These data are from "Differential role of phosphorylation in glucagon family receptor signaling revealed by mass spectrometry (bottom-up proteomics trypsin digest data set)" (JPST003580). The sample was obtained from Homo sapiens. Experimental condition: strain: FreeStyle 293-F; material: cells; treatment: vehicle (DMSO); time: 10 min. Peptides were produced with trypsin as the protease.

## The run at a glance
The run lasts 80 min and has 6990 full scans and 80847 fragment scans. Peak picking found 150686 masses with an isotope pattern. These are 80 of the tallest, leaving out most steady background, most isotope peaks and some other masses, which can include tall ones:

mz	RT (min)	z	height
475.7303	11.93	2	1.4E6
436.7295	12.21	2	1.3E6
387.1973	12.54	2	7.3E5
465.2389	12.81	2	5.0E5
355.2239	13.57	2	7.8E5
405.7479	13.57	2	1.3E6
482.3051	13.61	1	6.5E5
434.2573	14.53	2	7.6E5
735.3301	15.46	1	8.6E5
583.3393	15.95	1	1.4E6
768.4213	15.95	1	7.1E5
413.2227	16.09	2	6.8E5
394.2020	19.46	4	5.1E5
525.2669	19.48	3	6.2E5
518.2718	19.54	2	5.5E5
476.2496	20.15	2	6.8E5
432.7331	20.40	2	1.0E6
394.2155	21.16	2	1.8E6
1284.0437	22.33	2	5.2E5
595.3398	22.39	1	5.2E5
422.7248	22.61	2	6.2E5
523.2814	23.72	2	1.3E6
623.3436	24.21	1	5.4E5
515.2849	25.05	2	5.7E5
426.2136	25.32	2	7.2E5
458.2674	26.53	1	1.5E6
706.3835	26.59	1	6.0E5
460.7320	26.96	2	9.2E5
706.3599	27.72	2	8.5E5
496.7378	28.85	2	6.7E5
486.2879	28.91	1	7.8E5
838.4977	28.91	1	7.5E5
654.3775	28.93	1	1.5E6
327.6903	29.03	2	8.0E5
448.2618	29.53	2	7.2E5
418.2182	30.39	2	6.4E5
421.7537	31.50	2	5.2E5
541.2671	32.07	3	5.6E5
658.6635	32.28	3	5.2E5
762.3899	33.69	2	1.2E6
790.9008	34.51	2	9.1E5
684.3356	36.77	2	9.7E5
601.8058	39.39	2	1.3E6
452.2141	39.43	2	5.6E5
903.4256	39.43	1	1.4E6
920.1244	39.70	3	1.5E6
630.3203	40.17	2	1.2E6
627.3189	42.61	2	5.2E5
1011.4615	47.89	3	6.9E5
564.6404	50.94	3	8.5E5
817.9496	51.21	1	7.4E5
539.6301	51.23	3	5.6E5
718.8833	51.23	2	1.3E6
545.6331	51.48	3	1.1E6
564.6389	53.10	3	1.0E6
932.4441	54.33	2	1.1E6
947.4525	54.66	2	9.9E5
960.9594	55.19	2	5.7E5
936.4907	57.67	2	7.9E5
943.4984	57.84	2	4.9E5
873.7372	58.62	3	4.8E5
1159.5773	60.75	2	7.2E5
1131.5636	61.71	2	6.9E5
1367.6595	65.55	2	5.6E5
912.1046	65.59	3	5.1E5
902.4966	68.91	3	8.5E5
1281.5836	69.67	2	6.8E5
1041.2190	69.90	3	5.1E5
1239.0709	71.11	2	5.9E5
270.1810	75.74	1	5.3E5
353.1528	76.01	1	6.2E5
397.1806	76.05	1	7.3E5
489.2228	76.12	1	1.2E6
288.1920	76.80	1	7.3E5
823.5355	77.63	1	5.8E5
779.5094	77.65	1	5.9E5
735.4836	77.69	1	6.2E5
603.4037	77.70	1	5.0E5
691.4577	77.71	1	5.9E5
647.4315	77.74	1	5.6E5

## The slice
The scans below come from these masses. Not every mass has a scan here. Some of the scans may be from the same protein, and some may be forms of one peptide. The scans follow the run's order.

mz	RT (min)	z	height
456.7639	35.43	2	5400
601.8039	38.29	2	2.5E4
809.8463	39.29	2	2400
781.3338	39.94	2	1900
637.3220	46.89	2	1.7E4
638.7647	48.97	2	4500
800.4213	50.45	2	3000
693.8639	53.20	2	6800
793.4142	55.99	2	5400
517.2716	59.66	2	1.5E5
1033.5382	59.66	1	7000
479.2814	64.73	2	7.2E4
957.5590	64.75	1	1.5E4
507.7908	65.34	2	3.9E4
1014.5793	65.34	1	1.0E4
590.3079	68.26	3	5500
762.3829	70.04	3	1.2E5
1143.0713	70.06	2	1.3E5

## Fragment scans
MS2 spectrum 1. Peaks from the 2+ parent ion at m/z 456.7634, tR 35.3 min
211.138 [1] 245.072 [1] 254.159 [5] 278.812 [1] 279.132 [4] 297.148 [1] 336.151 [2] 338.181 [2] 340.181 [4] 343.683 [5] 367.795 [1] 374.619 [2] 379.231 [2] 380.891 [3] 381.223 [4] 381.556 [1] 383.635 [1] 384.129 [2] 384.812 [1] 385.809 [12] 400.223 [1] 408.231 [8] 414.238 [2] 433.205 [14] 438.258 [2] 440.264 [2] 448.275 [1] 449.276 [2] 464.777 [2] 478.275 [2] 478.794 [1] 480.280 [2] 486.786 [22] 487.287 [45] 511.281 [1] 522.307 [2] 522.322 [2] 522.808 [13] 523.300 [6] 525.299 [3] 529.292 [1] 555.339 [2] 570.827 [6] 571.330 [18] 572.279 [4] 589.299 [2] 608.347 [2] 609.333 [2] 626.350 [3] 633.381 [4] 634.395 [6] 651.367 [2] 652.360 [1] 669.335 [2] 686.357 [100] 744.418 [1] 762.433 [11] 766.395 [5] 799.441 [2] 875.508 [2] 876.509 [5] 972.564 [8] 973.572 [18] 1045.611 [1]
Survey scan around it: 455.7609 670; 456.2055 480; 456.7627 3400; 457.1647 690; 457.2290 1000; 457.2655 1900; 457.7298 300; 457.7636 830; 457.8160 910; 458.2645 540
Possible identities:
  LLPRPGPY (99%)
Interpreted peaks:
- 279.132: y2
- 336.151: y3
- 433.205: y4
- 589.299: y5
- 686.357: y6
- 343.683: y6++
- 799.441: y7
- 400.223: y7++
- 634.395: b6
- 572.279: y5-NH3
- 669.335: y6-NH3
- 408.231: internal PRPG

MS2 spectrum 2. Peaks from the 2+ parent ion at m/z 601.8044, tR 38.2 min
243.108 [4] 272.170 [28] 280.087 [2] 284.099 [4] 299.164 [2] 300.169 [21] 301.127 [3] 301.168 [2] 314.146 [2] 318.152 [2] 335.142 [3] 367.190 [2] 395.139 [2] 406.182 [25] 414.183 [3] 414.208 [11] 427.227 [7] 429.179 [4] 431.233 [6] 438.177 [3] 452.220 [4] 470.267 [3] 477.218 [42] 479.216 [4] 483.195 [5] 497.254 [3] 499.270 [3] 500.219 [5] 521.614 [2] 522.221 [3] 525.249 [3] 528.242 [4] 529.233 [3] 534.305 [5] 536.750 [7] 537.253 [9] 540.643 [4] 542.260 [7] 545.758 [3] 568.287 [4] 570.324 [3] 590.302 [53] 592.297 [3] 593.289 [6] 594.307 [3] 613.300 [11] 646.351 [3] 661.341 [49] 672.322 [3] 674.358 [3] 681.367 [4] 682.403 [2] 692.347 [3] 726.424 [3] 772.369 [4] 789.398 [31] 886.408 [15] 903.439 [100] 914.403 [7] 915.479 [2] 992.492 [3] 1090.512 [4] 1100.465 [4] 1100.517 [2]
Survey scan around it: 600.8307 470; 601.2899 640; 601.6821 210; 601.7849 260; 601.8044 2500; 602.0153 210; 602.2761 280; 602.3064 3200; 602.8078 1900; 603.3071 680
Possible identities:
  LWNQALAAC(cam)R (99%)
Interpreted peaks:
- 335.142: y2
- 406.182: y3
- 477.218: y4
- 590.302: y5
- 661.341: y6
- 789.398: y7
- 903.439: y8
- 452.220: y8++
- 300.169: b2
- 414.208: b3
- 542.260: b4
- 613.300: b5
- 772.369: y7-NH3
- 886.408: y8-NH3
- 536.750: y9-NH3++
- 525.249: b4-NH3
- 272.170: a2
- 593.289: prec-NH3++
- 243.108: internal NQ
- 301.127: internal WN
- 427.227: internal NQAL
- 500.219: internal WNQA
- 537.253: y9-NH3++ 13C

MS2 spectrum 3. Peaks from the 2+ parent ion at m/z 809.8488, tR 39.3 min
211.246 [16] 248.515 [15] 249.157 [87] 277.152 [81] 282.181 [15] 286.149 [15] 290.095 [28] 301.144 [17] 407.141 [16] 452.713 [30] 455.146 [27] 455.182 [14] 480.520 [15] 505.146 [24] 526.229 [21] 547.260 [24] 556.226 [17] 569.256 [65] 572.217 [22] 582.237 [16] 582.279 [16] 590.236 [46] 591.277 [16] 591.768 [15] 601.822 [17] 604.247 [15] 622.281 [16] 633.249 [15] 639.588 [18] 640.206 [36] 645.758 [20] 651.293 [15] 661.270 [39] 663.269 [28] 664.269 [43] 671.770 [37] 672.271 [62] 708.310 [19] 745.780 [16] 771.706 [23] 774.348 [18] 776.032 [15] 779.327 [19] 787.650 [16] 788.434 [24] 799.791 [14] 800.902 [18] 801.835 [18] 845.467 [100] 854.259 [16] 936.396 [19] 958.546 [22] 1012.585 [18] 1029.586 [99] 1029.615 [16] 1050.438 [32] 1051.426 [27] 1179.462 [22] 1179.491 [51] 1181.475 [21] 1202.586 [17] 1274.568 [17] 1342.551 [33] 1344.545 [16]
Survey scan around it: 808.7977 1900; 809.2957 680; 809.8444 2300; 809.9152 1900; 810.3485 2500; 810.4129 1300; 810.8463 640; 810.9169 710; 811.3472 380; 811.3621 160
Possible identities:
  YLYENTQC(cam)WE(cam)R (45%)
Interpreted peaks:
- 547.260: y3
- 936.396: y6
- 1050.438: y7
- 1179.491: y8
- 590.236: y8++
- 1342.551: y9
- 671.770: y9++
- 277.152: b2
- 569.256: b4
- 663.269: y9-NH3++
- 249.157: a2

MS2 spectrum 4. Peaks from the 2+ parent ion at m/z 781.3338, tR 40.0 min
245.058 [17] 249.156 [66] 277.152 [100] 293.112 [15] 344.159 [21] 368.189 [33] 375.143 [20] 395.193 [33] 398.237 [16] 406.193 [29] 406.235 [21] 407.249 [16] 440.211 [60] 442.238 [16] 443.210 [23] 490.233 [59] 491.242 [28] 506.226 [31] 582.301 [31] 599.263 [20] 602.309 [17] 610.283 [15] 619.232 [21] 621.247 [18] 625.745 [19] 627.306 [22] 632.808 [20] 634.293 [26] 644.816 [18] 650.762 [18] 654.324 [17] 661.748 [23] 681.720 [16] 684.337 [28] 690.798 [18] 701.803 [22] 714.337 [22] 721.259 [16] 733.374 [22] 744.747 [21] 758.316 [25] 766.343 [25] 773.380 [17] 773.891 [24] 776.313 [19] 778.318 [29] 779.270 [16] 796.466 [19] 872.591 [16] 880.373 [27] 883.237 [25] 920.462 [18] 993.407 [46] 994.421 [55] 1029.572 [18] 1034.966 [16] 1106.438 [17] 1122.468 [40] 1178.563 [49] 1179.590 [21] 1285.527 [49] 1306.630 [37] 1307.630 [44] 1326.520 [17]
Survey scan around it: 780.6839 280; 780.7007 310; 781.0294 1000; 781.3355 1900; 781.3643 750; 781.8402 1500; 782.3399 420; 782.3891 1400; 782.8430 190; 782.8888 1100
Possible identities:
  YLYENTQC(cam)WER (99%)
Interpreted peaks:
- 490.233: y3
- 778.318: y5
- 993.407: y7
- 1122.468: y8
- 1285.527: y9
- 277.152: b2
- 440.211: b3
- 690.798: y10-H2O++
- 766.343: b6-H2O
- 249.156: a2
- 406.193: internal LYE

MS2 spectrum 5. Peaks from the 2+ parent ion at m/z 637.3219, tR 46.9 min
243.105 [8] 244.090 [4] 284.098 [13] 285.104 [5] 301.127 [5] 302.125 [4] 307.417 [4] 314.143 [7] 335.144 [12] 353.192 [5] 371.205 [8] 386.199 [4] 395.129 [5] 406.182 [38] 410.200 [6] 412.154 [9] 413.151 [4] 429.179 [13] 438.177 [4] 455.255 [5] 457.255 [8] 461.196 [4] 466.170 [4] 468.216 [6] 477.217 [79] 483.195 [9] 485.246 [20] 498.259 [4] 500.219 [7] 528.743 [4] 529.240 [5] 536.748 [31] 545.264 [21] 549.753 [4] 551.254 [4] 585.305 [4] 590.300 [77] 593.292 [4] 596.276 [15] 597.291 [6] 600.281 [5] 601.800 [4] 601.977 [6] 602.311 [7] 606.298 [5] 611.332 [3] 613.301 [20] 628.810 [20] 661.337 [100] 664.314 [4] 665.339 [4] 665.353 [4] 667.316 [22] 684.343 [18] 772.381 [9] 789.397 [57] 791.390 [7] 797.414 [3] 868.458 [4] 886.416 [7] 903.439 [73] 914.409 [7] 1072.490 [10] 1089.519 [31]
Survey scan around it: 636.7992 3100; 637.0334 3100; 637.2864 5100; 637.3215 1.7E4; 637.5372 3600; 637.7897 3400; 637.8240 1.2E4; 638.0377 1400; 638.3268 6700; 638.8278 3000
Relative to scan 2, this peptide measures about 71.04 Da heavier. The peaks in common include that scan's y2, y3, y4, y5, y6, y7 and y8. Moved by the same mass: scan 2's b2 to 371.205 (b3 here), b3 to 485.246 (b4 here), b4 to 613.301 (b5 here), b5 to 684.343 (b6 here).
Possible identities:
  ALWNQALAAC(cam)R (99%)
Interpreted peaks:
- 335.144: y2
- 406.182: y3
- 477.217: y4
- 590.300: y5
- 661.337: y6
- 789.397: y7
- 903.439: y8
- 1089.519: y9
- 545.264: y9++
- 601.800: y10++
- 371.205: b3
- 485.246: b4
- 613.301: b5
- 684.343: b6
- 797.414: b7
- 868.458: b8
- 772.381: y7-NH3
- 886.416: y8-NH3
- 1072.490: y9-NH3
- 536.748: y9-NH3++
- 593.292: y10-NH3++
- 353.192: b3-H2O
- 468.216: b4-NH3
- 596.276: b5-NH3
- 667.316: b6-NH3
- 585.305: a5
- 628.810: prec-NH3++
- 243.105: internal NQ
- 301.127: internal WN
- 314.143: internal NQA
- 500.219: internal WNQA

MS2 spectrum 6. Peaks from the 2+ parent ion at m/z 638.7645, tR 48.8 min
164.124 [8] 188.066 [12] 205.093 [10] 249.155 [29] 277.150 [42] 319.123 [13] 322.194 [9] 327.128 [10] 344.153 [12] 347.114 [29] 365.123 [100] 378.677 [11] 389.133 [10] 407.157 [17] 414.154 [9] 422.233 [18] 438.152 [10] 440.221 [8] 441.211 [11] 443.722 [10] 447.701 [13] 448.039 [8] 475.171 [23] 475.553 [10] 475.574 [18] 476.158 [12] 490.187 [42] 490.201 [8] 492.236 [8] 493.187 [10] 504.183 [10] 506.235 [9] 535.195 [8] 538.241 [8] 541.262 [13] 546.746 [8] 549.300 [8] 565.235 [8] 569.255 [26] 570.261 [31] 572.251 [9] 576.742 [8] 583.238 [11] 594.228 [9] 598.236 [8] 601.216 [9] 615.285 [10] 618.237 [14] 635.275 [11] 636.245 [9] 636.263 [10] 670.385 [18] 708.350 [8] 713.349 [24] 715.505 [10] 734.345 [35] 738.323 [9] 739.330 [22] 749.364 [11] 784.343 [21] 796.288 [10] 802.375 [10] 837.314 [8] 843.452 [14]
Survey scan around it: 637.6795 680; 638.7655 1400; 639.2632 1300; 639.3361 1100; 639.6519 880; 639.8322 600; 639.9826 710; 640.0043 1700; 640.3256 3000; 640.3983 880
Relative to scan 4, the neutral mass is about 285.14 Da lighter. The peaks in common include scan 4's b2 and b3. Shifted by that mass: that scan's y3 to 205.093 (y1 here), y5 to 493.187 (y3 here), y8 to 837.314 (y6 here).
Possible identities:
  YLYENTQC(cam)W (99%)
Interpreted peaks:
- 205.093: y1
- 365.123: y2
- 493.187: y3
- 594.228: y4
- 837.314: y6
- 277.150: b2
- 440.221: b3
- 569.255: b4
- 784.343: b6
- 347.114: y2-H2O
- 475.171: y3-H2O
- 476.158: y3-NH3
- 249.155: a2
- 541.262: a4
- 344.153: internal NTQ
- 504.183: internal NTQC(cam)

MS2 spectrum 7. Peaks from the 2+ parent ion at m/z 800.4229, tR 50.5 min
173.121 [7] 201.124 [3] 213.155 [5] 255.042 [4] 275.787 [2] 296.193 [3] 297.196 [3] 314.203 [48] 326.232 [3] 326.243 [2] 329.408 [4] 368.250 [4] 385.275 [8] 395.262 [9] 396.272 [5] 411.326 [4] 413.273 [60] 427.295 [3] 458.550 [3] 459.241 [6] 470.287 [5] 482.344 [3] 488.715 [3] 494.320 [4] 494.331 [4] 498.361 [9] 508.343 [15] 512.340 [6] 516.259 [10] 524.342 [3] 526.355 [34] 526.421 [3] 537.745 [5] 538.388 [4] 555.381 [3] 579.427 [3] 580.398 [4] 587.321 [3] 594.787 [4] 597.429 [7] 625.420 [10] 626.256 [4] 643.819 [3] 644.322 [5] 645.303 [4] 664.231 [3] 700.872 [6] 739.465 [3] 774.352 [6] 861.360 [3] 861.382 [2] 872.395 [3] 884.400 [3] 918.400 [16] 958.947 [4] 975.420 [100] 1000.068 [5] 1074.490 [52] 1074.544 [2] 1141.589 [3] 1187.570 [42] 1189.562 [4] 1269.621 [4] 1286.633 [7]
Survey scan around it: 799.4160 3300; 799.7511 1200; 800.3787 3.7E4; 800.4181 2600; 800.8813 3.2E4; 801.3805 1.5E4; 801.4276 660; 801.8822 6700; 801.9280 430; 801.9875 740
Possible identities:
  SLLVLVGGSEEGHFR (99%)
Interpreted peaks:
- 459.241: y3
- 516.259: y4
- 645.303: y5
- 774.352: y6
- 861.382: y7
- 918.400: y8
- 975.420: y9
- 1074.490: y10
- 537.745: y10++
- 1187.570: y11
- 1286.633: y12
- 643.819: y12++
- 201.124: b2
- 314.203: b3
- 413.273: b4
- 526.355: b5
- 625.420: b6
- 739.465: b8
- 1141.589: b12
- 1269.621: y12-NH3
- 296.193: b3-H2O
- 395.262: b4-H2O
- 508.343: b5-H2O
- 385.275: a4
- 498.361: a5
- 597.429: a6
- 213.155: internal LV
- 326.243: internal LLV

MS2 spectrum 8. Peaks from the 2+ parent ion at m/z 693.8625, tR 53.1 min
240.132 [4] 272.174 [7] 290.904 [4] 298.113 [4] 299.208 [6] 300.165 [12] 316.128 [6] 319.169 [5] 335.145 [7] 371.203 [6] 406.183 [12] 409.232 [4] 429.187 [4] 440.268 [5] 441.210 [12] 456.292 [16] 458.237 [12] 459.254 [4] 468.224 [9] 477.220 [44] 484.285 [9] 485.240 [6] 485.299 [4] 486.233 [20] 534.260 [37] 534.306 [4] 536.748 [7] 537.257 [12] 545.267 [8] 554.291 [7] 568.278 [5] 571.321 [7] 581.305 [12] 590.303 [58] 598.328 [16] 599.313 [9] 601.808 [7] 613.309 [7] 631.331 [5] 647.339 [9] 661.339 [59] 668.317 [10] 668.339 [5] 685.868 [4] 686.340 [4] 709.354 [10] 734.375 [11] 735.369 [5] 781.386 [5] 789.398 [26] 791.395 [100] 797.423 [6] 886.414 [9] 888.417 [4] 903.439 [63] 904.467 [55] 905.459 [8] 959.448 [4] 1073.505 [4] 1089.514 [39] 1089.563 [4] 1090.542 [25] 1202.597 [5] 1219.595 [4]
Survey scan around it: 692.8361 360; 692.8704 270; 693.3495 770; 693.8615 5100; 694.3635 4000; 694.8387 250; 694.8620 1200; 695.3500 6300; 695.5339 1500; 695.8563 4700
Compared with scan 5, the neutral mass is about 113.08 Da heavier. Shared peaks include that scan's y4, y5, y6, y7, y8, y9, y9++ and y10++. Moved by the same mass: scan 5's b3 to 484.285 (b4 here), b4 to 598.328 (b5 here), b6 to 797.423 (b7 here).
Possible identities:
  LALWNQALAAC(cam)R (99%)
Interpreted peaks:
- 335.145: y2
- 406.183: y3
- 477.220: y4
- 590.303: y5
- 661.339: y6
- 789.398: y7
- 903.439: y8
- 1089.514: y9
- 545.267: y9++
- 1202.597: y10
- 601.808: y10++
- 484.285: b4
- 598.328: b5
- 797.423: b7
- 886.414: y8-NH3
- 536.748: y9-NH3++
- 581.305: b5-NH3
- 709.354: b6-NH3
- 456.292: a4
- 272.174: internal LW-CO
- 300.165: internal LW
- 371.203: internal ALW
- 429.187: internal WNQ

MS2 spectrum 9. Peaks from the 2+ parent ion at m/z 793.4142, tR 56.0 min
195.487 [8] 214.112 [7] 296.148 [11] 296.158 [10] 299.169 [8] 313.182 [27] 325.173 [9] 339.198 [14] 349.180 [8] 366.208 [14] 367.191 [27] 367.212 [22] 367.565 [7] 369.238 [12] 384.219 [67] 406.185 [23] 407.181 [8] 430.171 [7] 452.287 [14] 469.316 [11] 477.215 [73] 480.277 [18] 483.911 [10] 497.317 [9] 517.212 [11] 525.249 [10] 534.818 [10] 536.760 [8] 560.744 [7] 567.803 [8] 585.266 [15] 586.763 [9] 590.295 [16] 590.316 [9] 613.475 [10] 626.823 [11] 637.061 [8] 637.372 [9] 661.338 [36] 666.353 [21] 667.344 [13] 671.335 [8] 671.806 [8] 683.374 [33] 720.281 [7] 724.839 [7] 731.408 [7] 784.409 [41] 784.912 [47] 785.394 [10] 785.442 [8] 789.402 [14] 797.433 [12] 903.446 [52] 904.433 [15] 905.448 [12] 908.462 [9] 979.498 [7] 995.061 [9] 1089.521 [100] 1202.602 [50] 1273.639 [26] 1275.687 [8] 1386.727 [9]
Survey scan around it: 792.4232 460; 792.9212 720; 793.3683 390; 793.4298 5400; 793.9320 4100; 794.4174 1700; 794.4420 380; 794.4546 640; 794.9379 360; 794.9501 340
Relative to scan 8, the neutral mass is about 199.10 Da heavier. Shared peaks include scan 8's y3, y4, y5, y6, y7, y8, y9 and y10. Shifted by that mass: that scan's b4 to 683.374 (b6 here), b5 to 797.433 (b7 here).
Possible identities:
  QALALWNQALAAC(cam)R (99%)
Interpreted peaks:
- 406.185: y3
- 477.215: y4
- 590.316: y5
- 661.338: y6
- 789.402: y7
- 903.446: y8
- 1089.521: y9
- 1202.602: y10
- 1273.639: y11
- 1386.727: y12
- 313.182: b3
- 384.219: b4
- 497.317: b5
- 683.374: b6
- 797.433: b7
- 536.760: y9-NH3++
- 296.158: b3-NH3
- 366.208: b4-H2O
- 367.191: b4-NH3
- 480.277: b5-NH3
- 666.353: b6-NH3
- 908.462: b8-NH3
- 979.498: b9-NH3
- 784.409: prec-H2O++
- 784.912: prec-NH3++

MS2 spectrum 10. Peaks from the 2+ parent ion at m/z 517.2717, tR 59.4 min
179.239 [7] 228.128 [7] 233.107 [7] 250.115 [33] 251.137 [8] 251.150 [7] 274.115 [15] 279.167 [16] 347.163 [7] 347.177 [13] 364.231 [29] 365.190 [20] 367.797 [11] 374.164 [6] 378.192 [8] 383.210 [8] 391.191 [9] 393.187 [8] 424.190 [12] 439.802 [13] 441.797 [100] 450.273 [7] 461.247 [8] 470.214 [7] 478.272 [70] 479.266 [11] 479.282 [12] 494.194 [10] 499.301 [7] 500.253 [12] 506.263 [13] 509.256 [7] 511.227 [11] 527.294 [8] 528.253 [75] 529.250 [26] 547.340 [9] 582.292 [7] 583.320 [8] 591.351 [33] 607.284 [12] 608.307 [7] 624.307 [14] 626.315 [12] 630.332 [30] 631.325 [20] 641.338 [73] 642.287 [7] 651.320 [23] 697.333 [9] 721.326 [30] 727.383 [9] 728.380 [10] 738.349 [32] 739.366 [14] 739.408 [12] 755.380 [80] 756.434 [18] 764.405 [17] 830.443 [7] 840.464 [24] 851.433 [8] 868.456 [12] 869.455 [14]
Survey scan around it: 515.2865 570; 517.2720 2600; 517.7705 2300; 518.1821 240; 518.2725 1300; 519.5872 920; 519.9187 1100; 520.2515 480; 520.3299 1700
Possible identities:
  NYIHINLF (99%)
Interpreted peaks:
- 279.167: y2
- 756.434: y6
- 391.191: b3
- 528.253: b4
- 641.338: b5
- 755.380: b6
- 378.192: b6++
- 868.456: b7
- 626.315: y5-NH3
- 739.408: y6-NH3
- 374.164: b3-NH3
- 511.227: b4-NH3
- 624.307: b5-NH3
- 738.349: b6-NH3
- 851.433: b7-NH3
- 250.115: a2
- 500.253: a4
- 727.383: a6
- 840.464: a7
- 364.231: internal IHI
- 365.190: internal HIN
- 478.272: internal IHIN
- 527.294: internal YIHI

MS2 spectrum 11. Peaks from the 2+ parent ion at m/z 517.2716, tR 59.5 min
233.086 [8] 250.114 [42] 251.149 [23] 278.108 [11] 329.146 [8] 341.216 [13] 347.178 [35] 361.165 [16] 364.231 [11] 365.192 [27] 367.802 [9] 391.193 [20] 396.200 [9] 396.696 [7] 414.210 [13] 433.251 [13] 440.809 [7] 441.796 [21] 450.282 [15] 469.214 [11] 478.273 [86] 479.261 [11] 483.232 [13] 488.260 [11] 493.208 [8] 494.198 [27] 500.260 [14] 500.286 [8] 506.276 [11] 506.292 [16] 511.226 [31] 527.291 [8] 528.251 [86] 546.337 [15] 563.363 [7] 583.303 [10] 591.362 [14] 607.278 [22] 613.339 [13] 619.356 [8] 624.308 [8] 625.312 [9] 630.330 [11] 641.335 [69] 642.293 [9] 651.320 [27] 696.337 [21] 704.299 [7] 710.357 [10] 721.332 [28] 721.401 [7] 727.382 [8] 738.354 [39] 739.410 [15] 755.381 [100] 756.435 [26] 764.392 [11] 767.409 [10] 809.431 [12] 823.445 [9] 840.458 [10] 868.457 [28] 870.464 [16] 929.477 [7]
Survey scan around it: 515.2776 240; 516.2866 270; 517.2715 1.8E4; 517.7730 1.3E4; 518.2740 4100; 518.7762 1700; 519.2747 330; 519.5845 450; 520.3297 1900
Same precursor as scan 10 and at about the same time. Shared peaks include scan 10's b3, b4, b5, b6, b7 and y6.
Possible identities:
  NYIHINLF (98%)
Interpreted peaks:
- 506.292: y4
- 756.435: y6
- 278.108: b2
- 391.193: b3
- 528.251: b4
- 641.335: b5
- 755.381: b6
- 868.457: b7
- 739.410: y6-NH3
- 511.226: b4-NH3
- 624.308: b5-NH3
- 738.354: b6-NH3
- 250.114: a2
- 500.260: a4
- 613.339: a5
- 727.382: a6
- 840.458: a7
- 341.216: internal INL
- 364.231: internal IHI
- 365.192: internal HIN
- 414.210: internal YIH
- 478.273: internal IHIN
- 527.291: internal YIHI

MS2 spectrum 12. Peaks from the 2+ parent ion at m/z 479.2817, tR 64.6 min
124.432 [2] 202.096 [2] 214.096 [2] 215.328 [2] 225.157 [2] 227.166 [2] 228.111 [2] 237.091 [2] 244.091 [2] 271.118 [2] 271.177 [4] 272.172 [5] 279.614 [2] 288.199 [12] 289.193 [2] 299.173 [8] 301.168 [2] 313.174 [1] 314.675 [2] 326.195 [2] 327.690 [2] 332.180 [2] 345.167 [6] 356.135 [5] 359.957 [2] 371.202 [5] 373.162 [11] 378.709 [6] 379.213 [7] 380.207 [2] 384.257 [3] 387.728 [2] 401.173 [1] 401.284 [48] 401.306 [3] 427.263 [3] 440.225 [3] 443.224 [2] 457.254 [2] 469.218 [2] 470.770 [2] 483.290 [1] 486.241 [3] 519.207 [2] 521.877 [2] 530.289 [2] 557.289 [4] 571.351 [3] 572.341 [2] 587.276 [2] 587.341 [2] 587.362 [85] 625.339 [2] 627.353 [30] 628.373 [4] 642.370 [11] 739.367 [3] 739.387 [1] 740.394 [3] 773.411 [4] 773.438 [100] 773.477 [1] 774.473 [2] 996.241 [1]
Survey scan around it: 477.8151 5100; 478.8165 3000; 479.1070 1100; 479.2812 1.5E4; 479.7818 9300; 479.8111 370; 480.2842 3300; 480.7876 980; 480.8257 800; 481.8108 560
Possible identities:
  AIWWIIR (95%)
Interpreted peaks:
- 288.199: y2
- 401.284: y3
- 587.362: y4
- 773.438: y5
- 371.202: b3
- 557.289: b4
- 271.177: y2-NH3
- 384.257: y3-NH3
- 378.709: y5-NH3++
- 470.770: prec-NH3++
- 345.167: internal WW-CO
- 373.162: internal WW

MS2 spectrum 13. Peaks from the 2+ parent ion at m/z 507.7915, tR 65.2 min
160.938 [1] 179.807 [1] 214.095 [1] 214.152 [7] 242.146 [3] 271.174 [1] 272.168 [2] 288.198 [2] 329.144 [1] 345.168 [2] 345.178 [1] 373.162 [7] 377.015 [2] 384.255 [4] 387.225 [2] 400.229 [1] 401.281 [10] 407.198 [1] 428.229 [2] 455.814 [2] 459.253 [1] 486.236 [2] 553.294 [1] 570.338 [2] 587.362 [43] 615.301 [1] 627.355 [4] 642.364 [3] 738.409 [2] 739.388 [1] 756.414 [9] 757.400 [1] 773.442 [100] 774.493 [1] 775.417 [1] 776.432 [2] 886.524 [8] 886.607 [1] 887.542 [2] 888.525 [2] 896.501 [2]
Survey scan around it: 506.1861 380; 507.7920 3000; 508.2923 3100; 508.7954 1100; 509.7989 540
Against scan 12, this peptide measures about 57.02 Da heavier. The peaks in common include scan 12's y2, y3, y4 and y5. Shifted by that mass: that scan's b3 to 428.229.
Possible identities:
  (cam)-AIWWIIR (90%)
Interpreted peaks:
- 288.198: y2
- 401.281: y3
- 587.362: y4
- 773.442: y5
- 387.225: y5++
- 886.524: y6
- 242.146: b2
- 428.229: b3
- 271.174: y2-NH3
- 384.255: y3-NH3
- 570.338: y4-NH3
- 756.414: y5-NH3
- 214.152: a2
- 400.229: a3
- 345.168: internal WW-CO
- 373.162: internal WW

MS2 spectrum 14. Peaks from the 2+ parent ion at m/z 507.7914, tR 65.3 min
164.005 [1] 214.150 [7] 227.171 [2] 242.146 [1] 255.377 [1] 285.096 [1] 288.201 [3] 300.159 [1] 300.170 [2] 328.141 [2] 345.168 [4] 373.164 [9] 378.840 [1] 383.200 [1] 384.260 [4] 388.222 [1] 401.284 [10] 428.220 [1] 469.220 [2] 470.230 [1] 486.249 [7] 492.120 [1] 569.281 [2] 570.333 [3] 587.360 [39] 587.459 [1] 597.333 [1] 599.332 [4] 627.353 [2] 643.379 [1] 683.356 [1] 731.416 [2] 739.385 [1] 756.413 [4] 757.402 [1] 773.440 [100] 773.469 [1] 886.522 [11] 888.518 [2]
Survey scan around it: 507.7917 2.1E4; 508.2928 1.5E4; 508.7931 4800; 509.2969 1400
The same precursor as scan 13 and at about the same time. Shared peaks include that scan's b2, y2, y3, y4, y5 and y6.
Possible identities:
  (cam)-AIWWIIR (90%)
Interpreted peaks:
- 288.201: y2
- 401.284: y3
- 587.360: y4
- 773.440: y5
- 886.522: y6
- 242.146: b2
- 384.260: y3-NH3
- 570.333: y4-NH3
- 756.413: y5-NH3
- 300.170: internal IW
- 345.168: internal WW-CO
- 373.164: internal WW
- 486.249: internal IWW
- 599.332: internal IWWI

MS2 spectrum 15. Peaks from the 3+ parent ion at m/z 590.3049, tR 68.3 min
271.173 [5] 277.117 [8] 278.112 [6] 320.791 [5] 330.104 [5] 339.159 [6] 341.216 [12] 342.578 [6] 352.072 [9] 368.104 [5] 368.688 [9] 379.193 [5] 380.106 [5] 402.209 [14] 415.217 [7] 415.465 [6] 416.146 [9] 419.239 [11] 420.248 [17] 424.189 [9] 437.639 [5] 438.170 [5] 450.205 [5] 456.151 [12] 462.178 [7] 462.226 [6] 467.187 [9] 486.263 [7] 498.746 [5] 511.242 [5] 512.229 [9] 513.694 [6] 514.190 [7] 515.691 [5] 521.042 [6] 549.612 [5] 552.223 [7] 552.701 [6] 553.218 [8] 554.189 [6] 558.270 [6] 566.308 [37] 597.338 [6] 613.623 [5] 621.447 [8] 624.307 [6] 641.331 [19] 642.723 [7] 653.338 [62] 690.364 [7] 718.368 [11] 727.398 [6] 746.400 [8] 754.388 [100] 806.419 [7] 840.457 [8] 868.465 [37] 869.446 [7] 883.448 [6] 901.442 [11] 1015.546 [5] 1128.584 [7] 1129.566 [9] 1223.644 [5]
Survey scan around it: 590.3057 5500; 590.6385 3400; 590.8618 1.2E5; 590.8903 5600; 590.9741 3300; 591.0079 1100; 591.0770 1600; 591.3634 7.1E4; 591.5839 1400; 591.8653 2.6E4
Compared with scan 11, the neutral mass is about 735.36 Da heavier. The peaks in common include that scan's b2, b5 and b7.
Possible identities:
  NYIHINLFTSFMLR (99%)
Interpreted peaks:
- 419.239: y3
- 566.308: y4
- 653.338: y5
- 754.388: y6
- 901.442: y7
- 1128.584: y9
- 746.400: y12++
- 278.112: b2
- 641.331: b5
- 868.465: b7
- 1015.546: b8
- 271.173: y2-NH3
- 402.209: y3-NH3
- 368.688: y6-H2O++
- 883.448: y7-H2O
- 1223.644: y10-H2O
- 624.307: b5-NH3
- 341.216: internal INL

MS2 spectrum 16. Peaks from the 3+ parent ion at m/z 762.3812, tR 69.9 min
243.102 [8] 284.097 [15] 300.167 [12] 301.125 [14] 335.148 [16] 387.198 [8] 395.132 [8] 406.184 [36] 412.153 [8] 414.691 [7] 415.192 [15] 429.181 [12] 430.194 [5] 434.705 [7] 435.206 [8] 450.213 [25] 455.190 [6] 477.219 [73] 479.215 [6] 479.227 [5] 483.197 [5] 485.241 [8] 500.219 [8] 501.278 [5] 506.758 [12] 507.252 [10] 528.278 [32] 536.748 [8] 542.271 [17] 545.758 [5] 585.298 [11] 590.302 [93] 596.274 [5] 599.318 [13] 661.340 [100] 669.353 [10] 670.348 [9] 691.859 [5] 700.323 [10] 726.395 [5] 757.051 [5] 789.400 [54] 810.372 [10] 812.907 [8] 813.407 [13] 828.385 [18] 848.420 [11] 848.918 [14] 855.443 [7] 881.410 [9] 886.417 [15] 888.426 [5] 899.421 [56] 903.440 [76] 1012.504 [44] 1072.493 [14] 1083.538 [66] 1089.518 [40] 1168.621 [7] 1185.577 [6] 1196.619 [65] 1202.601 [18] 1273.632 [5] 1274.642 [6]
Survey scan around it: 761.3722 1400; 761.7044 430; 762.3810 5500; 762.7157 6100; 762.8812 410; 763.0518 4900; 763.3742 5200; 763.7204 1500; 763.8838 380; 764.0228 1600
Relative to scan 9, this peptide measures about 699.31 Da heavier. Recurring here: that scan's y4, y5, y6, y7, y8, y9, y10 and y11. Shifted by that mass: scan 9's b3 to 1012.504 (b10 here), b4 to 1083.538 (b11 here), b5 to 1196.619 (b12 here).
Possible identities:
  PGPYLGDQALALWNQALAAC(cam)R (99%)
Interpreted peaks:
- 335.148: y2
- 406.184: y3
- 477.219: y4
- 590.302: y5
- 661.340: y6
- 789.400: y7
- 903.440: y8
- 1089.518: y9
- 1202.601: y10
- 1273.632: y11
- 415.192: b4
- 528.278: b5
- 585.298: b6
- 700.323: b7
- 828.385: b8
- 899.421: b9
- 1012.504: b10
- 1083.538: b11
- 1196.619: b12
- 886.417: y8-NH3
- 1072.493: y9-NH3
- 536.748: y9-NH3++
- 1185.577: y10-NH3
- 810.372: b8-H2O
- 881.410: b9-H2O
- 387.198: a4
- 1168.621: a12
- 300.167: internal LW
- 301.125: internal WN
- 500.219: internal WNQA
- 542.271: internal LWNQ
- 1274.642: y11 13C

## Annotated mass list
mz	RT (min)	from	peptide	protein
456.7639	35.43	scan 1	LLPRPGPY	GIPR
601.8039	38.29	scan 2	LWNQALAAC(cam)R	GIPR
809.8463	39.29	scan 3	YLYENTQC(cam)WE(cam)R (only a guess)	GIPR, if the peptide is right
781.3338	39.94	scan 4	YLYENTQC(cam)WER	GIPR
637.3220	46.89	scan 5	ALWNQALAAC(cam)R	GIPR
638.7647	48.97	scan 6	YLYENTQC(cam)W	GIPR
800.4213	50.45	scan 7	SLLVLVGGSEEGHFR	GIPR
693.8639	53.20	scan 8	LALWNQALAAC(cam)R	GIPR
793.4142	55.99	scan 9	QALALWNQALAAC(cam)R	GIPR
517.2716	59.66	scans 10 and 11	NYIHINLF	GIPR (or a close relative)
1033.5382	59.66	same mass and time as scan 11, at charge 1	NYIHINLF	GIPR (or a close relative)
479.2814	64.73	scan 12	AIWWIIR	GIPR
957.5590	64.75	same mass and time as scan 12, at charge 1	AIWWIIR	GIPR
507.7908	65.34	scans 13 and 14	(cam)-AIWWIIR	GIPR
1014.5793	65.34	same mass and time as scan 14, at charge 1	(cam)-AIWWIIR	GIPR
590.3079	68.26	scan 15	NYIHINLFTSFMLR	GIPR
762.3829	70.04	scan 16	PGPYLGDQALALWNQALAAC(cam)R	GIPR
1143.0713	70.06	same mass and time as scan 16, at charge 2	PGPYLGDQALALWNQALAAC(cam)R	GIPR

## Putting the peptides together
- Scans 1, 2, 4, 5, 6, 7, 8, 9, 10, 11, 12, 13, 14, 15 and 16: 12 peptides of Gastric inhibitory polypeptide receptor (GIPR, P48546). These scans cover residues 170-183, 193-217, 243-257, 279-289 and 294-300 of its 466 residues. 1 of the peptides could also come from a close relative. Scan 3 may belong here too.